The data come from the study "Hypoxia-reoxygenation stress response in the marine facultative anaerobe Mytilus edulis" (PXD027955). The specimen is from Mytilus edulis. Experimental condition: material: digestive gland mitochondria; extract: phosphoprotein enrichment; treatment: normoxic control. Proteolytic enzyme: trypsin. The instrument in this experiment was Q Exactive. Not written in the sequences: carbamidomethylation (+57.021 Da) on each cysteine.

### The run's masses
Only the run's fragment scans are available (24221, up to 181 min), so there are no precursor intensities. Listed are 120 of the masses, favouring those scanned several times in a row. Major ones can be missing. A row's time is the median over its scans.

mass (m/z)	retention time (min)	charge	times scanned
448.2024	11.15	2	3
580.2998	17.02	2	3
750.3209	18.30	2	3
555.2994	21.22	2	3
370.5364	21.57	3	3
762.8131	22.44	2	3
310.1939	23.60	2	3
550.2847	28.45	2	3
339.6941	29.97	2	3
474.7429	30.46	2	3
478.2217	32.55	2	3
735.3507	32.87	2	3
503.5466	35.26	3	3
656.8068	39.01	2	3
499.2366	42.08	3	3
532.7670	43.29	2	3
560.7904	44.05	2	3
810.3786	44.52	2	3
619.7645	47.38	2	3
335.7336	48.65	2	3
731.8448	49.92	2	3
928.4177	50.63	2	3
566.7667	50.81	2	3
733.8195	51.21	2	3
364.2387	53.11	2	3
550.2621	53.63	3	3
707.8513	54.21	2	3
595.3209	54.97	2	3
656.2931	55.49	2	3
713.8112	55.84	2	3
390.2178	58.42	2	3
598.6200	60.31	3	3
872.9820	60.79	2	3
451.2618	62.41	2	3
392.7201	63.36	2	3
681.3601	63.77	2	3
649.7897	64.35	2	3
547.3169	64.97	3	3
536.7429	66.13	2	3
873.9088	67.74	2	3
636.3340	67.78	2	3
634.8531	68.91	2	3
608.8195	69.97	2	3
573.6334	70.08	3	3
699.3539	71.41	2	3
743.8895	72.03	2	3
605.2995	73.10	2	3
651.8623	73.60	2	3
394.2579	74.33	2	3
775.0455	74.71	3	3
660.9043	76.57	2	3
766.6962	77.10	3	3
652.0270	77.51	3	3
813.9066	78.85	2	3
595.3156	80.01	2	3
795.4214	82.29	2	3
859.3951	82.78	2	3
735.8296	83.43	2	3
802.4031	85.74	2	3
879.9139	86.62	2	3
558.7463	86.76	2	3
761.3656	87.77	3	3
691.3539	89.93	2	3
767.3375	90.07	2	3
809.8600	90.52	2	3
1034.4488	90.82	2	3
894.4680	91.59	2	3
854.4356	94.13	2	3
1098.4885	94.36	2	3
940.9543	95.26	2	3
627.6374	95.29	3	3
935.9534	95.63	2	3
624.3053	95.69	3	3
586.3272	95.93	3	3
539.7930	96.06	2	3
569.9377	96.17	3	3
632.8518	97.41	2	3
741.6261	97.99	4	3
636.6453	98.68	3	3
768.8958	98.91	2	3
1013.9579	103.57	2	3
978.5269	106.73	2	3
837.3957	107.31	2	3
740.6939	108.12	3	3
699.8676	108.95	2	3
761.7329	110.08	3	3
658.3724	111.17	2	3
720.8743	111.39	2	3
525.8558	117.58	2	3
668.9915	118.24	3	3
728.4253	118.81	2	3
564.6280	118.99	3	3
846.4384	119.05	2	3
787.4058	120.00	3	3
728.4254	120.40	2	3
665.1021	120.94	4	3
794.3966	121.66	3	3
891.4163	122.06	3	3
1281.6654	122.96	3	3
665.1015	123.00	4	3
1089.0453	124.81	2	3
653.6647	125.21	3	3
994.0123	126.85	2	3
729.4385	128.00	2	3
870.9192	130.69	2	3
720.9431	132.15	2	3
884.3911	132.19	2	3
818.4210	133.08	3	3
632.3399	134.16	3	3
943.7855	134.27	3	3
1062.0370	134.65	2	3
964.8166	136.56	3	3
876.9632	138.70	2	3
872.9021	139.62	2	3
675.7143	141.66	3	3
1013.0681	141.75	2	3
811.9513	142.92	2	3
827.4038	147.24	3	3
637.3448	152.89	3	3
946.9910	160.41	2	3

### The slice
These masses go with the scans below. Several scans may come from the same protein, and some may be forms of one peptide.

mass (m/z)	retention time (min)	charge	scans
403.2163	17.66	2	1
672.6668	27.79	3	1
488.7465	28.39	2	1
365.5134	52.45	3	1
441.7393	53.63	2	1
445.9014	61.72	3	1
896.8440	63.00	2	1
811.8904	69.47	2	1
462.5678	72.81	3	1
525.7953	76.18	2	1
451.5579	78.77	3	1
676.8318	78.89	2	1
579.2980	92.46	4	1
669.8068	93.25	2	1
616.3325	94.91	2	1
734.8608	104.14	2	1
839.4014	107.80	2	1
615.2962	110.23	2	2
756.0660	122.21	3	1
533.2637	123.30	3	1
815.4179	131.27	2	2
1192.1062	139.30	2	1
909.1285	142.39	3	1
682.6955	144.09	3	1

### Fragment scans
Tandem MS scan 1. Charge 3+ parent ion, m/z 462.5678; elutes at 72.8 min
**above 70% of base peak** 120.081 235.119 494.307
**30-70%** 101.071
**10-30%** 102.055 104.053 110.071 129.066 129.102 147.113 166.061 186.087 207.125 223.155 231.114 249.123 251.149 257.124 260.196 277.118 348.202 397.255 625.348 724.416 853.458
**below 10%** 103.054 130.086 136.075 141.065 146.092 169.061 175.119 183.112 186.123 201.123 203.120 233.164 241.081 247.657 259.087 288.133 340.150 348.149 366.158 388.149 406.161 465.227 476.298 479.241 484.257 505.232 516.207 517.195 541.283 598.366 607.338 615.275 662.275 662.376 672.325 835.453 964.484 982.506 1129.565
Assignment: AGQFEEVMPHIK
Confidence in the match: 0.99
Peak labels:
ion	m/z
y1	147.113
y2	260.196
y3	397.255
y4	494.307
y4²⁺	247.657
y5	625.348
y6	724.416
y7	853.458
y8	982.506
y9	1129.565
b2	129.066
b3	257.124
b6	662.275
y1-H2O	129.102
y1-NH3	130.086
y4-H2O	476.298
y7-H2O	835.453
y8-H2O	964.484
b5-NH3	516.207
a2	101.071
internal GQ	186.087
internal VM-CO	203.120
internal PH-CO	207.125
internal HI-CO	223.155
internal VM	231.114
internal PH	235.119
internal FE-CO	249.123
internal HI	251.149
internal FE	277.118
internal PHI	348.202
internal MPH	366.158
internal FEE-H2O	388.149
internal FEE	406.161
internal VMPH	465.227
internal MPHI	479.241
imm(E)	102.055
imm(M)	104.053
imm(H)	110.071
imm(F)	120.081

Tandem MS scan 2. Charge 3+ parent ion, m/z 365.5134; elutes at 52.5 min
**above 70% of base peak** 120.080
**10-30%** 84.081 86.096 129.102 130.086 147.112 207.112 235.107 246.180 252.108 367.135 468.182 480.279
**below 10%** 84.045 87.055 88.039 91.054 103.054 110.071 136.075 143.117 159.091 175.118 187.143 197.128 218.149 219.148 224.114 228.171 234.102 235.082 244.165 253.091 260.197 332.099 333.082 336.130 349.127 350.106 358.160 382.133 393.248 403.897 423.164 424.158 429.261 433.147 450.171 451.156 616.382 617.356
Assignment: NHDTFSFVK
Confidence in the match: 0.99
Peak labels:
ion	m/z
y1	147.112
y2	246.180
y3	393.248
y3²⁺	197.128
y4	480.279
b2	252.108
b3	367.135
b4	468.182
y1-H2O	129.102
y1-NH3	130.086
y2-H2O	228.171
b2-NH3	235.082
b3-H2O	349.127
b3-NH3	350.106
b4-H2O	450.171
b4-NH3	451.156
a1	87.055
a2	224.114
internal FS-CO	207.112
internal FS	235.107
internal HD	253.091
imm(K-NH3)	84.081
imm(D)	88.039
imm(H)	110.071
imm(F)	120.080

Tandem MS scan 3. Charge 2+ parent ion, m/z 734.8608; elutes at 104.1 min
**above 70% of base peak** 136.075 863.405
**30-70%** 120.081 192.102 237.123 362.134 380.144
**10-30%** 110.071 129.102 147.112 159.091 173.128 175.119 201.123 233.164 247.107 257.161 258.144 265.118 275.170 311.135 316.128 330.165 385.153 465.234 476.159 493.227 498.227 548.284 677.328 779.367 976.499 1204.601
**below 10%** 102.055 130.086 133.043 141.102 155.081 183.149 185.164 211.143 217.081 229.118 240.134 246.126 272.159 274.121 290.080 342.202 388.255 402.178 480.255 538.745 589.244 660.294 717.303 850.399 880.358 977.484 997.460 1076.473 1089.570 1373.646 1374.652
Assignment: YTDLIWECIQK
Confidence in the match: 0.99
Peak labels:
ion	m/z
y1	147.112
y2	275.170
y3	388.255
y4	548.284
y5	677.328
y6	863.405
y7	976.499
y8	1089.570
y9	1204.601
b2	265.118
b3	380.144
b4	493.227
y1-H2O	129.102
y1-NH3	130.086
y2-H2O	257.161
y2-NH3	258.144
y5-NH3	660.294
y5-H2O²⁺	330.165
b2-H2O	247.107
b3-H2O	362.134
a2	237.123
a4	465.234
internal DL-CO	201.123
internal TD	217.081
internal DL	229.118
internal CI-CO	246.126
internal CI	274.121
internal EC	290.080
internal WE	316.128
internal DLI	342.202
internal CIQ	402.178
internal WEC	476.159
internal IWEC	589.244
imm(E)	102.055
imm(C(cam))	133.043
imm(Y)	136.075
imm(W)	159.091

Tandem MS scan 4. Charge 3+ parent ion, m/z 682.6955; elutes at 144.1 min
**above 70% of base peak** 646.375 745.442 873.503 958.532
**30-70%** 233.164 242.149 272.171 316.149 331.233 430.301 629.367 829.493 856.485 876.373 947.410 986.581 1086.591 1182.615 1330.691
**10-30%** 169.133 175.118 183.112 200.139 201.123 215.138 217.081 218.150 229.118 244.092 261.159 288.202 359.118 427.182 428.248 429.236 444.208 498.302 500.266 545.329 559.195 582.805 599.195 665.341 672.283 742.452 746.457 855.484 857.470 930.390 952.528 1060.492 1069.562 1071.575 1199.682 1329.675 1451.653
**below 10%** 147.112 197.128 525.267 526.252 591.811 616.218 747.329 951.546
Assignment: LFQDDQEALLQVTDVLAK
Confidence in the match: 0.99
Peak labels:
ion	m/z
y1	147.112
y2	218.150
y3	331.233
y4	430.301
y5	545.329
y6	646.375
y7	745.442
y8	873.503
y9	986.581
b2	261.159
b6	747.329
b7	876.373
b8	947.410
b9	1060.492
y2-H2O	200.139
y2-NH3	201.123
y8-H2O	855.484
y8-H2O²⁺	428.248
b8-NH3	930.390
a2	233.164
internal TD	217.081
internal LQ	242.149
internal QD	244.092
internal VTD	316.149
internal QDD	359.118
internal TDVL	429.236
internal QVTD	444.208

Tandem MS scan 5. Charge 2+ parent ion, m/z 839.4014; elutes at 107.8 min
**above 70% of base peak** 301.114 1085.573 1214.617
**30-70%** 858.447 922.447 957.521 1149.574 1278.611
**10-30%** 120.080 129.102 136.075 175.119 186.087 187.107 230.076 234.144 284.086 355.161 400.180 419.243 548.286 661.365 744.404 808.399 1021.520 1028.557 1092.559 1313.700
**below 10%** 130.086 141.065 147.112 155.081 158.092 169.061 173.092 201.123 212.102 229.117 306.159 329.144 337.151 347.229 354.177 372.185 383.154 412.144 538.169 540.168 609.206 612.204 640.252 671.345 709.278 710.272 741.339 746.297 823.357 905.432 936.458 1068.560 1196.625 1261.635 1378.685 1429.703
Assignment: ANDVEGAVNM(+15.99)LELMR
Confidence in the match: 0.99
Peak labels:
ion	m/z
y1	175.119
y2	306.159
y3	419.243
y4	548.286
y5	661.365
y6	808.399
y7	922.447
y8	1021.520
y9	1092.559
y10	1149.574
y11	1278.611
b2	186.087
b3	301.114
b4	400.180
y6-CH4SO	744.404
y7-CH4SO	858.447
y8-CH4SO	957.521
y9-CH4SO	1028.557
y10-CH4SO	1085.573
y11-CH4SO	1214.617
b2-NH3	169.061
b3-NH3	284.086
b4-NH3	383.154
b7-NH3	640.252
a2	158.092
a4	372.185
internal VE-CO	201.123
internal VE	229.117
internal ND	230.076
internal NDV	329.144

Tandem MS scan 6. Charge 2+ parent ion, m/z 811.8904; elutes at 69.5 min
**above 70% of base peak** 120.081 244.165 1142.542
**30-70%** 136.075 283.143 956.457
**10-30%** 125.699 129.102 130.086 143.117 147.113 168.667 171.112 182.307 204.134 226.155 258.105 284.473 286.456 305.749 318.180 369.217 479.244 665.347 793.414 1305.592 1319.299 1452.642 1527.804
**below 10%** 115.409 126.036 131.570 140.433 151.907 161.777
Assignment: AVFYGEYQSVSSTGK
Confidence in the match: 0.99
Peak labels:
ion	m/z
y1	147.113
y2	204.134
y5	479.244
y7	665.347
y8	793.414
y9	956.457
y11	1142.542
y12	1305.592
y13	1452.642
b2	171.112
b3	318.180
y1-H2O	129.102
y1-NH3	130.086
a2	143.117
imm(F)	120.081
imm(Y)	136.075

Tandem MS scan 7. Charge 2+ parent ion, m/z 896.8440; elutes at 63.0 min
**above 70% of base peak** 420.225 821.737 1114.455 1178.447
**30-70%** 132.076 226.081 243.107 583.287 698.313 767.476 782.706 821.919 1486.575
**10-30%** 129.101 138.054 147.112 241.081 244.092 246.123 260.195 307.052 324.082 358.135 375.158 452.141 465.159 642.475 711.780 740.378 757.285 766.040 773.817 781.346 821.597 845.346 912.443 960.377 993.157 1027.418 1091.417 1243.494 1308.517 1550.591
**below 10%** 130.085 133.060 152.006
Assignment: NQDQESMDM(+15.99)DYCIK
Confidence in the match: 0.99
Peak labels:
ion	m/z
y1	147.112
y2	260.195
y3	420.225
y4	583.287
y5	698.313
y6	845.346
y7	960.377
y8	1091.417
y9	1178.447
b2	243.107
b3	358.135
y1-H2O	129.101
y1-NH3	130.085
y6-CH4SO	781.346
y8-CH4SO	1027.418
y9-CH4SO	1114.455
y10-CH4SO	1243.494
y12-CH4SO	1486.575
b2-NH3	226.081

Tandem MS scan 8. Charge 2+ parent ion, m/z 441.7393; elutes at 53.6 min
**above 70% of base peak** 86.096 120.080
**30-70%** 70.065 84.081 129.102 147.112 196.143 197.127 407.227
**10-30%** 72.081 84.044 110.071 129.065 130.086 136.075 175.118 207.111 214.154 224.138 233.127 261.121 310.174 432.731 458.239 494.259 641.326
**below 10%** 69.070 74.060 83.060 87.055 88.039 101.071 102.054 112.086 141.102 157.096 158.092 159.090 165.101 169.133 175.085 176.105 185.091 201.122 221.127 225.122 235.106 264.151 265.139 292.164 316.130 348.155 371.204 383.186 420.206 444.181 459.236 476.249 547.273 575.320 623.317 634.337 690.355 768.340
Assignment: QIFSPYK
Confidence in the match: 0.99
Peak labels:
ion	m/z
y1	147.112
y2	310.174
y3	407.227
y4	494.259
y5	641.326
b4	476.249
y1-H2O	129.102
y1-NH3	130.086
y2-H2O	292.164
y5-H2O	623.317
b2-H2O	224.138
b2-NH3	225.122
b3-H2O	371.204
b4-H2O	458.239
a1	101.071
a2	214.154
p-H2O²⁺	432.731
internal SP-CO	157.096
internal SP	185.091
internal FS-CO	207.111
internal PY-CO	233.127
internal FS	235.106
internal PY	261.121
internal SPY	348.155
imm(P)	70.065
imm(Q-NH3)	84.044
imm(K-NH3)	84.081
imm(L/I)	86.096
imm(F)	120.080
imm(Y)	136.075

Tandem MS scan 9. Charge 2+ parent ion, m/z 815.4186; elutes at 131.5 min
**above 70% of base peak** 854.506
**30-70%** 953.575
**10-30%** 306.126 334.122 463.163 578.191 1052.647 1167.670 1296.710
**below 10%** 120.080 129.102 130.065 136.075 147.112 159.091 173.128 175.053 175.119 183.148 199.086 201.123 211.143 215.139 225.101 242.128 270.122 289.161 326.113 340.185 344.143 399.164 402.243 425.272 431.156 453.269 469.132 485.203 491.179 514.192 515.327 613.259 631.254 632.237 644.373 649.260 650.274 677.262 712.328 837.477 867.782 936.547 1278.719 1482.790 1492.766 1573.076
Assignment: M(+15.99)WEDVVPVE(+14.02)IINR
Confidence in the match: 0.50
Lower-ranked matches: another sequence or form (0.50)
Peak labels:
ion	m/z
y1	175.119
y2	289.161
y3	402.243
y4	515.327
y7	854.506
y8	953.575
y9	1052.647
y10	1167.670
y11	1296.710
y12	1482.790
b2	334.122
b3	463.163
b4	578.191
b5	677.262
y7-NH3	837.477
y8-NH3	936.547
b2-CH4SO	270.122
b3-CH4SO	399.164
b4-CH4SO	514.192
b5-CH4SO	613.259
b6-CH4SO	712.328
a2	306.126
a5	649.260
internal PVE(+14.02)	340.185
internal EDV	344.143
internal WED	431.156
internal PVE(+14.02)I	453.269
imm(W)	159.091

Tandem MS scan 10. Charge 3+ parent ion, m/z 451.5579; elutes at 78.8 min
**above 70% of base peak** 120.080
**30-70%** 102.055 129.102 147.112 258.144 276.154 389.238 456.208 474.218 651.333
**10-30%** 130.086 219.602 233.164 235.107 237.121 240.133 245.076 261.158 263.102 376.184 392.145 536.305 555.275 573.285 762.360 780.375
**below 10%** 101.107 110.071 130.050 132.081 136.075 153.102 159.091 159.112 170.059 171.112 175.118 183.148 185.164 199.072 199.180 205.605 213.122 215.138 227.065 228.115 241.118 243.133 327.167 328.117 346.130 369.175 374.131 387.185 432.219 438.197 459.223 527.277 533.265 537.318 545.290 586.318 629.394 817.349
Assignment: KEESVEDFLEK
Confidence in the match: 0.99
Peak labels:
ion	m/z
y1	147.112
y2	276.154
y3	389.238
y4	536.305
y5	651.333
y6	780.375
b2	258.144
b3	387.185
b4	474.218
b5	573.285
b7	817.349
y1-H2O	129.102
y1-NH3	130.086
y6-H2O	762.360
b2-H2O	240.133
b2-NH3	241.118
b3-H2O	369.175
b4-H2O	456.208
b5-H2O	555.275
a1	101.107
a5	545.290
internal LE-CO	215.138
internal ED-H2O	227.065
internal FL-CO	233.164
internal DF-CO	235.107
internal LE	243.133
internal ED	245.076
internal FL	261.158
internal DF	263.102
internal EDF-H2O	374.131
internal DFL	376.184
internal EDF	392.145
imm(E)	102.055
imm(F)	120.080

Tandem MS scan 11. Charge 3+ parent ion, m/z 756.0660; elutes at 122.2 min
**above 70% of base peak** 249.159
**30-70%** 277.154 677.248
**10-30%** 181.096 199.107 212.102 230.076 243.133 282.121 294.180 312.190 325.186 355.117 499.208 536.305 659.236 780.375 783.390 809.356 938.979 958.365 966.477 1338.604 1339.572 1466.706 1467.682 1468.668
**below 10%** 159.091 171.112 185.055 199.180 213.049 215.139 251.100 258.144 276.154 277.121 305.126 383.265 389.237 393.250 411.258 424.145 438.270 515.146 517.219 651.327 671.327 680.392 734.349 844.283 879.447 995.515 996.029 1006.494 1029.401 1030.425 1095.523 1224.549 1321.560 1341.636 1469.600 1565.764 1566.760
Assignment: YIIPTIVKNEESVEDFLEK
Confidence in the match: 0.99
Peak labels:
ion	m/z
y2	276.154
y3	389.237
y4	536.305
y5	651.327
y6	780.375
y7	879.447
y8	966.477
y9	1095.523
y10	1224.549
y11	1338.604
y12	1466.706
y13	1565.764
y13²⁺	783.390
y16²⁺	938.979
y17²⁺	995.515
b2	277.154
b17²⁺	996.029
y2-H2O	258.144
y11-NH3	1321.560
a2	249.159
internal PT-CO	171.112
internal PT-H2O	181.096
internal PT	199.107
internal TI	215.139
internal LE	243.133
internal IPT-H2O	294.180
internal IPT	312.190
internal PTIV	411.258
y13 iso1	1566.760

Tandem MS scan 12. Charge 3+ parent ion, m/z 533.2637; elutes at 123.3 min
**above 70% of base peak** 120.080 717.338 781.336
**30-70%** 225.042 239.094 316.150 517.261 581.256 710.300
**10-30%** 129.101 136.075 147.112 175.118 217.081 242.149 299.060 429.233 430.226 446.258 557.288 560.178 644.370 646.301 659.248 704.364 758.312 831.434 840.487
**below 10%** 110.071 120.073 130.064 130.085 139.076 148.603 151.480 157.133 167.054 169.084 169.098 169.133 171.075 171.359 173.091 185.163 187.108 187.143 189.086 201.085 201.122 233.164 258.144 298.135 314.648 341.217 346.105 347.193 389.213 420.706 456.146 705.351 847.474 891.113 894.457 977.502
Assignment: TDVLQFLAESM(+15.99)AEK
Confidence in the match: 0.99
Peak labels:
ion	m/z
y1	147.112
y3	347.193
y5	581.256
y6	710.300
y7	781.336
b2	217.081
b3	316.150
b4	429.233
b5	557.288
b6	704.364
y1-H2O	129.101
y1-NH3	130.085
y2-H2O	258.144
y4-CH4SO	430.226
y5-CH4SO	517.261
y6-CH4SO	646.301
y7-CH4SO	717.338
b3-H2O	298.135
a2	189.086
internal AE-CO	173.091
internal AE	201.085
internal LQ	242.149
internal VLQ	341.217
imm(F)	120.080

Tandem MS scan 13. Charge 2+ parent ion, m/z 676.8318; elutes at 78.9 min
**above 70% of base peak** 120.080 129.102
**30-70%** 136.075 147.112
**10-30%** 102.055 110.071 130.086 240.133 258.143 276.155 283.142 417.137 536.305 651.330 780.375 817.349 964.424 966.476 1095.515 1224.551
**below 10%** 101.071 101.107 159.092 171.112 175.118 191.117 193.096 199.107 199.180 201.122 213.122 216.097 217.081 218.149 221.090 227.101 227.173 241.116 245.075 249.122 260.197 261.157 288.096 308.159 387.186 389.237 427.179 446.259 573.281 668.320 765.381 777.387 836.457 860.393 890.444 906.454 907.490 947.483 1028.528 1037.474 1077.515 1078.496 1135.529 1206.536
The same neutral mass as scan 10, in a different charge state and at about the same time. Recurring here: scan 10's b5, b7, y1, y2, y3, y4, y5 and y6.
Assignment: KEESVEDFLEK
Confidence in the match: 0.99
Peak labels:
ion	m/z
y1	147.112
y2	276.155
y3	389.237
y4	536.305
y5	651.330
y6	780.375
y8	966.476
y9	1095.515
y10	1224.551
b2	258.143
b3	387.186
b5	573.281
b7	817.349
b8	964.424
b9	1077.515
b10	1206.536
y1-H2O	129.102
y1-NH3	130.086
y9-NH3	1078.496
b2-H2O	240.133
b2-NH3	241.116
a1	101.107
p-NH3²⁺	668.320
internal ES	217.081
internal ED	245.075
internal FL	261.157
imm(E)	102.055
imm(F)	120.080

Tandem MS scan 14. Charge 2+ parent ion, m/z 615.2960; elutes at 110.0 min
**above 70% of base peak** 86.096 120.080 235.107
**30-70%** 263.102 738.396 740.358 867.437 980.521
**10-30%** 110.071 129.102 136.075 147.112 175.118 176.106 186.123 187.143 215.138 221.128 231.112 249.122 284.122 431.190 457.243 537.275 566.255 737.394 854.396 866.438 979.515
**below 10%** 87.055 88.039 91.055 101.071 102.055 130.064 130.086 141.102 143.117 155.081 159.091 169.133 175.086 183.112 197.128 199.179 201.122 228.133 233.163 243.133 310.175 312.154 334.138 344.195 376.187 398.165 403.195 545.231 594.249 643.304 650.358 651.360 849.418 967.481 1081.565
Assignment: DFLNPGEFYK
Confidence in the match: 0.99
Peak labels:
ion	m/z
y1	147.112
y2	310.175
y3	457.243
y5	643.304
y6	740.358
y7	854.396
y8	967.481
b2	263.102
b3	376.187
y1-H2O	129.102
y1-NH3	130.086
a1	88.039
a2	235.107
internal PG	155.081
internal LN	228.133
internal PGE	284.122
internal GEF	334.138
internal NPGE	398.165
internal PGEF	431.190
internal PGEFY	594.249
imm(L/I)	86.096
imm(N)	87.055
imm(E)	102.055
imm(F)	120.080
imm(Y)	136.075

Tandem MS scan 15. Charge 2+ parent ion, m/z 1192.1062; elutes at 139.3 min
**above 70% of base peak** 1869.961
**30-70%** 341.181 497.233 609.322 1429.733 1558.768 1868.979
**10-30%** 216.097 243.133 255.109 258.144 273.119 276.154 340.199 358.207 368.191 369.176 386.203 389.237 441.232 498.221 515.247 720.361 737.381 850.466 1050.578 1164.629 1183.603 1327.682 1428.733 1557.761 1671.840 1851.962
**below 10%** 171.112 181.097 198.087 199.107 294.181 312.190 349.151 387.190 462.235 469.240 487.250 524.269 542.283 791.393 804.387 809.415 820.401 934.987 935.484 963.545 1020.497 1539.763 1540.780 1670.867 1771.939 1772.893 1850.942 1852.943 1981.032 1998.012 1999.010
Assignment: QSGLEPTLETYNSLLQGYIEK
Confidence in the match: 0.99
Peak labels:
ion	m/z
y2	276.154
y3	389.237
y5	609.322
y6	737.381
y7	850.466
y8	963.545
y9	1050.578
y10	1164.629
y11	1327.682
y12	1428.733
y13	1557.761
y14	1670.867
y15	1771.939
y16	1868.979
y16²⁺	934.987
y17	1998.012
b2	216.097
b3	273.119
b4	386.203
b5	515.247
y2-H2O	258.144
y6-NH3	720.361
y13-H2O	1539.763
y13-NH3	1540.780
y16-H2O	1850.942
y16-NH3	1851.962
b2-H2O	198.087
b3-H2O	255.109
b4-H2O	368.191
b4-NH3	369.176
b5-H2O	497.233
b5-NH3	498.221
b8-NH3	809.415
a4	358.207
a5	487.250
p-NH3²⁺	1183.603
internal GL	171.112
internal PT-H2O	181.097
internal PT	199.107
internal LE	243.133
internal PTL-H2O	294.181
internal PTL	312.190
internal QGY	349.151
internal LEPT	441.232
internal LQGY	462.235
internal PTLET	542.283
y12 iso1	1429.733
y13 iso1	1558.768

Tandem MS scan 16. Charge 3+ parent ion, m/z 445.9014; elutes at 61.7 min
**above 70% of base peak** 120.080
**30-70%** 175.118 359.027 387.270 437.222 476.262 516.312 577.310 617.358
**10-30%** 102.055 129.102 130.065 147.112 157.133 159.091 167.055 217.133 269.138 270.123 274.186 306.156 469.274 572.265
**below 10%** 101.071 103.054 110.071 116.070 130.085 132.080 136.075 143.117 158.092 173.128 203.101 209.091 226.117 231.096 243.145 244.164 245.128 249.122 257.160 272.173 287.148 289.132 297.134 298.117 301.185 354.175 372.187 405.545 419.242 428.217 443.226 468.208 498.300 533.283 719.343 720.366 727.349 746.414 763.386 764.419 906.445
Assignment: NKEAEFTELVR
Confidence in the match: 0.99
Peak labels:
ion	m/z
y1	175.118
y2	274.186
y3	387.270
y4	516.312
y5	617.358
b2	243.145
b3	372.187
b4	443.226
b5	572.265
y1-NH3	158.092
y2-NH3	257.160
y4-H2O	498.300
y6-H2O	746.414
b2-NH3	226.117
b3-H2O	354.175
imm(E)	102.055
imm(F)	120.080

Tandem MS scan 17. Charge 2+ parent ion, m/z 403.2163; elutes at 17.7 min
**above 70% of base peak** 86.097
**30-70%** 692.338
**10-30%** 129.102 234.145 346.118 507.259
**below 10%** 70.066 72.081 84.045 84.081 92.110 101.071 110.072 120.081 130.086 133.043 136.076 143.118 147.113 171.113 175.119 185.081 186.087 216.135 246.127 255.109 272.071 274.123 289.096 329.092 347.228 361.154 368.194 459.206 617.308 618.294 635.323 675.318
Assignment: IGQCLSK
Confidence in the match: 0.85
Lower-ranked matches: LGQCISK (0.15)
These differ only by I and L, which have the same mass.
Peak labels under the best match:
ion	m/z
y1	147.113
y2	234.145
y3	347.228
y4	507.259
y5	635.323
y6	692.338
b2	171.113
b4	459.206
y1-H2O	129.102
y1-NH3	130.086
y2-H2O	216.135
y5-H2O	617.308
y5-NH3	618.294
y6-NH3	675.318
a2	143.118
internal GQ	186.087
internal CL-CO	246.127
internal CL	274.123
internal QC	289.096
internal GQC	346.118
internal CLS	361.154
imm(Q-NH3)	84.045
imm(K-NH3)	84.081
imm(L/I)	86.097
imm(Q)	101.071
imm(C(cam))	133.043

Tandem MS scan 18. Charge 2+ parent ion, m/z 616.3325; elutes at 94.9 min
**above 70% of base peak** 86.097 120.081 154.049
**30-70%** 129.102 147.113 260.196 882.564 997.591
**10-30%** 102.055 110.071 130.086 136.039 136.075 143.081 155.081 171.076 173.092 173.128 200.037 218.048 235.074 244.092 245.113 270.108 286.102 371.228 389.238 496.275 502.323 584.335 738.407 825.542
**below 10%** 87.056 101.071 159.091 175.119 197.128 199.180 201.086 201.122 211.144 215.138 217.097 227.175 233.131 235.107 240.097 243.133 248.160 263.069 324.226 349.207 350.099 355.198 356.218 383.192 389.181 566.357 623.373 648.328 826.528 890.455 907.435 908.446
Assignment: SM(+15.99)DGPLLLEIK
Confidence in the match: 0.99
Peak labels:
ion	m/z
y1	147.113
y2	260.196
y3	389.238
y4	502.323
y7	825.542
y8	882.564
y9	997.591
b2	235.074
b3	350.099
y1-H2O	129.102
y1-NH3	130.086
y3-H2O	371.228
b2-CH4SO	171.076
b3-CH4SO	286.102
p-CH4SO²⁺	584.335
internal DGP	270.108
internal PLL	324.226
internal LLE	356.218
internal DGPL	383.192
internal PLLLE	566.357
imm(L/I)	86.097
imm(E)	102.055

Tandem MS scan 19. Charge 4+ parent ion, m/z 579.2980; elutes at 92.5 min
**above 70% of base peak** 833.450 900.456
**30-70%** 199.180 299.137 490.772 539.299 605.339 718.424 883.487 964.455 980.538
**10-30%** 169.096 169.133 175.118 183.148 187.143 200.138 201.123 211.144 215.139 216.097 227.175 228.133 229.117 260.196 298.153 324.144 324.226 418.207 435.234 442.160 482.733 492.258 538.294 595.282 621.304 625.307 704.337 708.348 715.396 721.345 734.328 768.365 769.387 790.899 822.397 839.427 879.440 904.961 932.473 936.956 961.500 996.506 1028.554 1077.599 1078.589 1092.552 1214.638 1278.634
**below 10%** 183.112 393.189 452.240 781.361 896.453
Assignment: LTNLDLTQHWKPVM(+15.99)EVMSR
Confidence in the match: 0.99
Peak labels:
ion	m/z
y1	175.118
y3	393.189
y4	492.258
y5	621.304
y8	964.455
y8²⁺	482.733
y9	1092.552
y10	1278.634
y11²⁺	708.348
y14²⁺	879.440
y15²⁺	936.956
b2	215.139
b16²⁺	961.500
y6-CH4SO	704.337
y8-CH4SO	900.456
y9-CH4SO	1028.554
y10-CH4SO	1214.638
y15-CH4SO²⁺	904.961
a2	187.143
Likely co-fragmented peptide: YYDLGLPYR (2+, m/z 580.29): y3 435.234, b3 442.160, y5 605.339, y6 718.424, b7 822.397, y7 833.450, y8 996.506

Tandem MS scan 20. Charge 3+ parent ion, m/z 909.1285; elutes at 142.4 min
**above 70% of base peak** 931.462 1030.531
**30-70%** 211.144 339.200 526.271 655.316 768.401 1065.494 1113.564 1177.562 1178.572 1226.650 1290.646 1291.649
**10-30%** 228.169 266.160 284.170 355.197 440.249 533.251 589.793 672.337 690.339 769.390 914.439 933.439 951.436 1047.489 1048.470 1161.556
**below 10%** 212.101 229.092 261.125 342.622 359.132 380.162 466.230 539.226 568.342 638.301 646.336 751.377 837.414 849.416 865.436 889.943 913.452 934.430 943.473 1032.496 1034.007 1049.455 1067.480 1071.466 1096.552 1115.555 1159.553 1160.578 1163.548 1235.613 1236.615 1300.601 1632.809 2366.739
Assignment: SGLPLQTSYFNNLLM(+15.99)VYLENQHK
Confidence in the match: 0.90
Peak labels:
ion	m/z
y2	284.170
y4	526.271
y5	655.316
y6	768.401
y7	931.462
y7²⁺	466.230
y8	1030.531
y9	1177.562
y10	1290.646
y14²⁺	889.943
b4	355.197
y2-H2O	266.160
y6-NH3	751.377
y7-H2O	913.452
y7-NH3	914.439
y9-CH4SO	1113.564
y9-H2O	1159.553
y10-CH4SO	1226.650
internal LP	211.144
internal NN	229.092
internal LM(+15.99)	261.125
internal PLQ	339.200
internal PLQT	440.249
internal YFNN	539.226
internal PLQTSY	690.339
y9 iso1	1178.572
y10 iso1	1291.649

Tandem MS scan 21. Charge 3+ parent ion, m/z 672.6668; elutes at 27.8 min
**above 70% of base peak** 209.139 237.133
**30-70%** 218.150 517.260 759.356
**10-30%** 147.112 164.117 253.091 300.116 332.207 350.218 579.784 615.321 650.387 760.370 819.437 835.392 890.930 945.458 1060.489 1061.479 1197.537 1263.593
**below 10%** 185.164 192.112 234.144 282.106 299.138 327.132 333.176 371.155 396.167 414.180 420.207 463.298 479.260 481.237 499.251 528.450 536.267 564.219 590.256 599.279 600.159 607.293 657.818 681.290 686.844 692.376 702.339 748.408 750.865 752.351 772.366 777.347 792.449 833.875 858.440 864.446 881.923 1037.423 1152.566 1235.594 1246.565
Assignment: HVIINNGAHDSVGGQPSDAK
Confidence in the match: 0.99
Peak labels:
ion	m/z
y1	147.112
y2	218.150
y3	333.176
y4	420.207
y5	517.260
y7	702.339
y8	759.356
y10	945.458
y11	1060.489
y12	1197.537
y12²⁺	599.279
y16²⁺	777.347
b2	237.133
b3	350.218
b4	463.298
b7	748.408
b8	819.437
b10²⁺	536.267
b11²⁺	579.784
y5-H2O	499.251
y18-NH3²⁺	881.923
b3-H2O	332.207
a2	209.139
internal HD	253.091
internal PSD-H2O	282.106
internal PSD	300.116
internal PSDA	371.155

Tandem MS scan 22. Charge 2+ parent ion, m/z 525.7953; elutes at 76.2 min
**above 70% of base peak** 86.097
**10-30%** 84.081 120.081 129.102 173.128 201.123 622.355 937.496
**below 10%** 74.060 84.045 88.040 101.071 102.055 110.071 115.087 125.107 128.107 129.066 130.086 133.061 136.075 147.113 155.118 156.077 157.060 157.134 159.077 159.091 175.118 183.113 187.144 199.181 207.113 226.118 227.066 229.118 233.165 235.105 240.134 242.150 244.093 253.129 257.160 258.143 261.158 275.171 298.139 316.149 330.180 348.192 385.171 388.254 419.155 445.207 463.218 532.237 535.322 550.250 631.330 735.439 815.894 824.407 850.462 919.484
Assignment: LSDISFIQK
Confidence in the match: 0.99
Peak labels:
ion	m/z
y1	147.113
y2	275.171
y3	388.254
y4	535.322
y5	622.355
y6	735.439
y7	850.462
y8	937.496
b2	201.123
b3	316.149
y1-H2O	129.102
y1-NH3	130.086
y2-H2O	257.160
y2-NH3	258.143
y8-H2O	919.484
b2-H2O	183.113
b3-H2O	298.139
a2	173.128
internal SF-CO	207.113
internal DI	229.118
internal FI-CO	233.165
internal SF	235.105
internal IQ	242.150
internal FI	261.158
internal ISF-H2O	330.180
internal ISF	348.192
internal DISF	463.218
imm(Q-NH3)	84.045
imm(K-NH3)	84.081
imm(L/I)	86.097
imm(D)	88.040
imm(Q)	101.071
imm(F)	120.081

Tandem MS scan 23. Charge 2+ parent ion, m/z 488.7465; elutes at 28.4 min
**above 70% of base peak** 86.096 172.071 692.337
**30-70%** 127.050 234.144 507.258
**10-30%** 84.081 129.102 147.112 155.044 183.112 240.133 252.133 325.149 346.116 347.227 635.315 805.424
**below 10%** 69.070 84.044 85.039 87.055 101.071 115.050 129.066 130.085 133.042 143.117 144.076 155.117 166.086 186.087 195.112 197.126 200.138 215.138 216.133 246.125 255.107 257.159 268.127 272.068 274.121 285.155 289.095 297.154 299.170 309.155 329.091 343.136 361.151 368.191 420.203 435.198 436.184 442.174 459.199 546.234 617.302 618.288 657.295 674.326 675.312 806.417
Against scan 17, the neutral mass is about 171.06 Da heavier. Recurring here: scan 17's y1, y2, y3, y4, y5 and y6.
Assignment: GNIGQCLSK
Confidence in the match: 0.99
Peak labels:
ion	m/z
y1	147.112
y2	234.144
y3	347.227
y4	507.258
y5	635.315
y6	692.337
y7	805.424
b2	172.071
b3	285.155
y1-H2O	129.102
y1-NH3	130.085
y2-H2O	216.133
y5-H2O	617.302
y5-NH3	618.288
y5-H2O²⁺	309.155
y6-H2O	674.326
y6-NH3	675.312
b2-NH3	155.044
b3-NH3	268.127
b4-NH3	325.149
a2	144.076
a3	257.159
internal GQ	186.087
internal CL-CO	246.125
internal CL	274.121
internal QC	289.095
internal IGQ	299.170
internal GQC	346.116
internal CLS	361.151
internal IGQC	459.199
imm(Q-NH3)	84.044
imm(K-NH3)	84.081
imm(L/I)	86.096
imm(N)	87.055
imm(Q)	101.071
imm(C(cam))	133.042

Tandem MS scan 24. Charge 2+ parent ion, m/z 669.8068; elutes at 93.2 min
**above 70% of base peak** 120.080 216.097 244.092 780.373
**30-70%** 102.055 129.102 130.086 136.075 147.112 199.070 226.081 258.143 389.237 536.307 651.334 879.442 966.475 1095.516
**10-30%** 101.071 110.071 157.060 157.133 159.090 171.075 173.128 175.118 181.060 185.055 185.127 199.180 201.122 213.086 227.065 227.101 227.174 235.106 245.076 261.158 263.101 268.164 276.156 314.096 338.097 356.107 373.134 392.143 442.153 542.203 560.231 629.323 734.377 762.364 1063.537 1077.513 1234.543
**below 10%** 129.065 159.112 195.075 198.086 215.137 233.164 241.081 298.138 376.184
Compared with scan 11, the neutral mass is about 927.58 Da lighter. Recurring here: scan 11's y2, y3, y4, y5, y6, y7, y8 and y9.
Assignment: NEESVEDFLEK
Confidence in the match: 0.99
Peak labels:
ion	m/z
y1	147.112
y2	276.156
y3	389.237
y4	536.307
y5	651.334
y6	780.373
y7	879.442
y8	966.475
y9	1095.516
b2	244.092
b3	373.134
y1-H2O	129.102
y1-NH3	130.086
y2-H2O	258.143
y6-H2O	762.364
y9-H2O	1077.513
b2-H2O	226.081
b2-NH3	227.065
b3-NH3	356.107
b4-H2O	442.153
b5-NH3	542.203
a2	216.097
internal FL-CO	233.164
internal DF-CO	235.106
internal ED	245.076
internal FL	261.158
internal DF	263.101
internal DFL	376.184
internal EDF	392.143
imm(E)	102.055
imm(F)	120.080

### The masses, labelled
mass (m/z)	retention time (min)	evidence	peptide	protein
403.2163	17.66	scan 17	IGQCLSK	LRPPRC (A0A8S3TNW7)
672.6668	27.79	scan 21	HVIINNGAHDSVGGQPSDAK	2-hydroxyacyl-CoA lyase 2 (A0A8S3RW58)
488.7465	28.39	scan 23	GNIGQCLSK	LRPPRC (A0A8S3TNW7)
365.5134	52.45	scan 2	NHDTFSFVK	2-hydroxyacyl-CoA lyase 2 (A0A8S3RW58)
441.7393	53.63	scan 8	QIFSPYK	2-hydroxyacyl-CoA lyase 2 (A0A8S3RW58)
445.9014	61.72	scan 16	NKEAEFTELVR	2-hydroxyacyl-CoA lyase 2 (A0A8S3RW58)
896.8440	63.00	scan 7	NQDQESMDM(+15.99)DYCIK	LRPPRC (A0A8S3TNW7)
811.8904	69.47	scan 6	AVFYGEYQSVSSTGK	Transmembrane protein 87B,Transmembrane protein 87A (A0A8S3V881)
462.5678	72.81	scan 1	AGQFEEVMPHIK	LRPPRC (A0A8S3TNW7)
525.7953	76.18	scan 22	LSDISFIQK	LRPPRC (A0A8S3TNW7)
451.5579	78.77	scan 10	KEESVEDFLEK	a variant or close relative of LRPPRC (A0A8S3TNW7)
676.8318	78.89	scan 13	KEESVEDFLEK	a variant or close relative of LRPPRC (A0A8S3TNW7)
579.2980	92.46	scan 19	LTNLDLTQHWKPVM(+15.99)EVMSR	LRPPRC (A0A8S3TNW7)
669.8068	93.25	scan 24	NEESVEDFLEK	LRPPRC (A0A8S3TNW7)
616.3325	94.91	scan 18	SM(+15.99)DGPLLLEIK	2-hydroxyacyl-CoA lyase 2 (A0A8S3RW58)
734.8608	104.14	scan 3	YTDLIWECIQK	LRPPRC (A0A8S3TNW7)
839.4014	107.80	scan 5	ANDVEGAVNM(+15.99)LELMR	LRPPRC (A0A8S3TNW7)
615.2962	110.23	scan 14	DFLNPGEFYK	2-hydroxyacyl-CoA lyase 2 (A0A8S3RW58)
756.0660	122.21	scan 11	YIIPTIVKNEESVEDFLEK	LRPPRC (A0A8S3TNW7)
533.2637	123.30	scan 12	TDVLQFLAESM(+15.99)AEK	LRPPRC (A0A8S3TNW7)
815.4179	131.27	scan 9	M(+15.99)WEDVVPVE(+14.02)IINR (only a guess)	LRPPRC (A0A8S3TNW7), if the peptide is right
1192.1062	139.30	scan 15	QSGLEPTLETYNSLLQGYIEK	LRPPRC (A0A8S3TNW7)
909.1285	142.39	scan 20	SGLPLQTSYFNNLLM(+15.99)VYLENQHK	LRPPRC (A0A8S3TNW7)
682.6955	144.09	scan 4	LFQDDQEALLQVTDVLAK	LRPPRC (A0A8S3TNW7)

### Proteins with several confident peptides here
- Scans 1, 3, 4, 5, 7, 10, 11, 12, 13, 15, 17, 19, 20, 22, 23 and 24: 15 peptides of LRPPRC (MEDL_48051, A0A8S3TNW7) or of its close relatives. Scan 9 may belong here too.
- Scans 2, 8, 14, 16, 18 and 21: 6 peptides of 2-hydroxyacyl-CoA lyase 2 (MEDL_24594, A0A8S3RW58). These scans cover residues 70-90, 248-254, 364-392 and 420-430 of its 460 residues.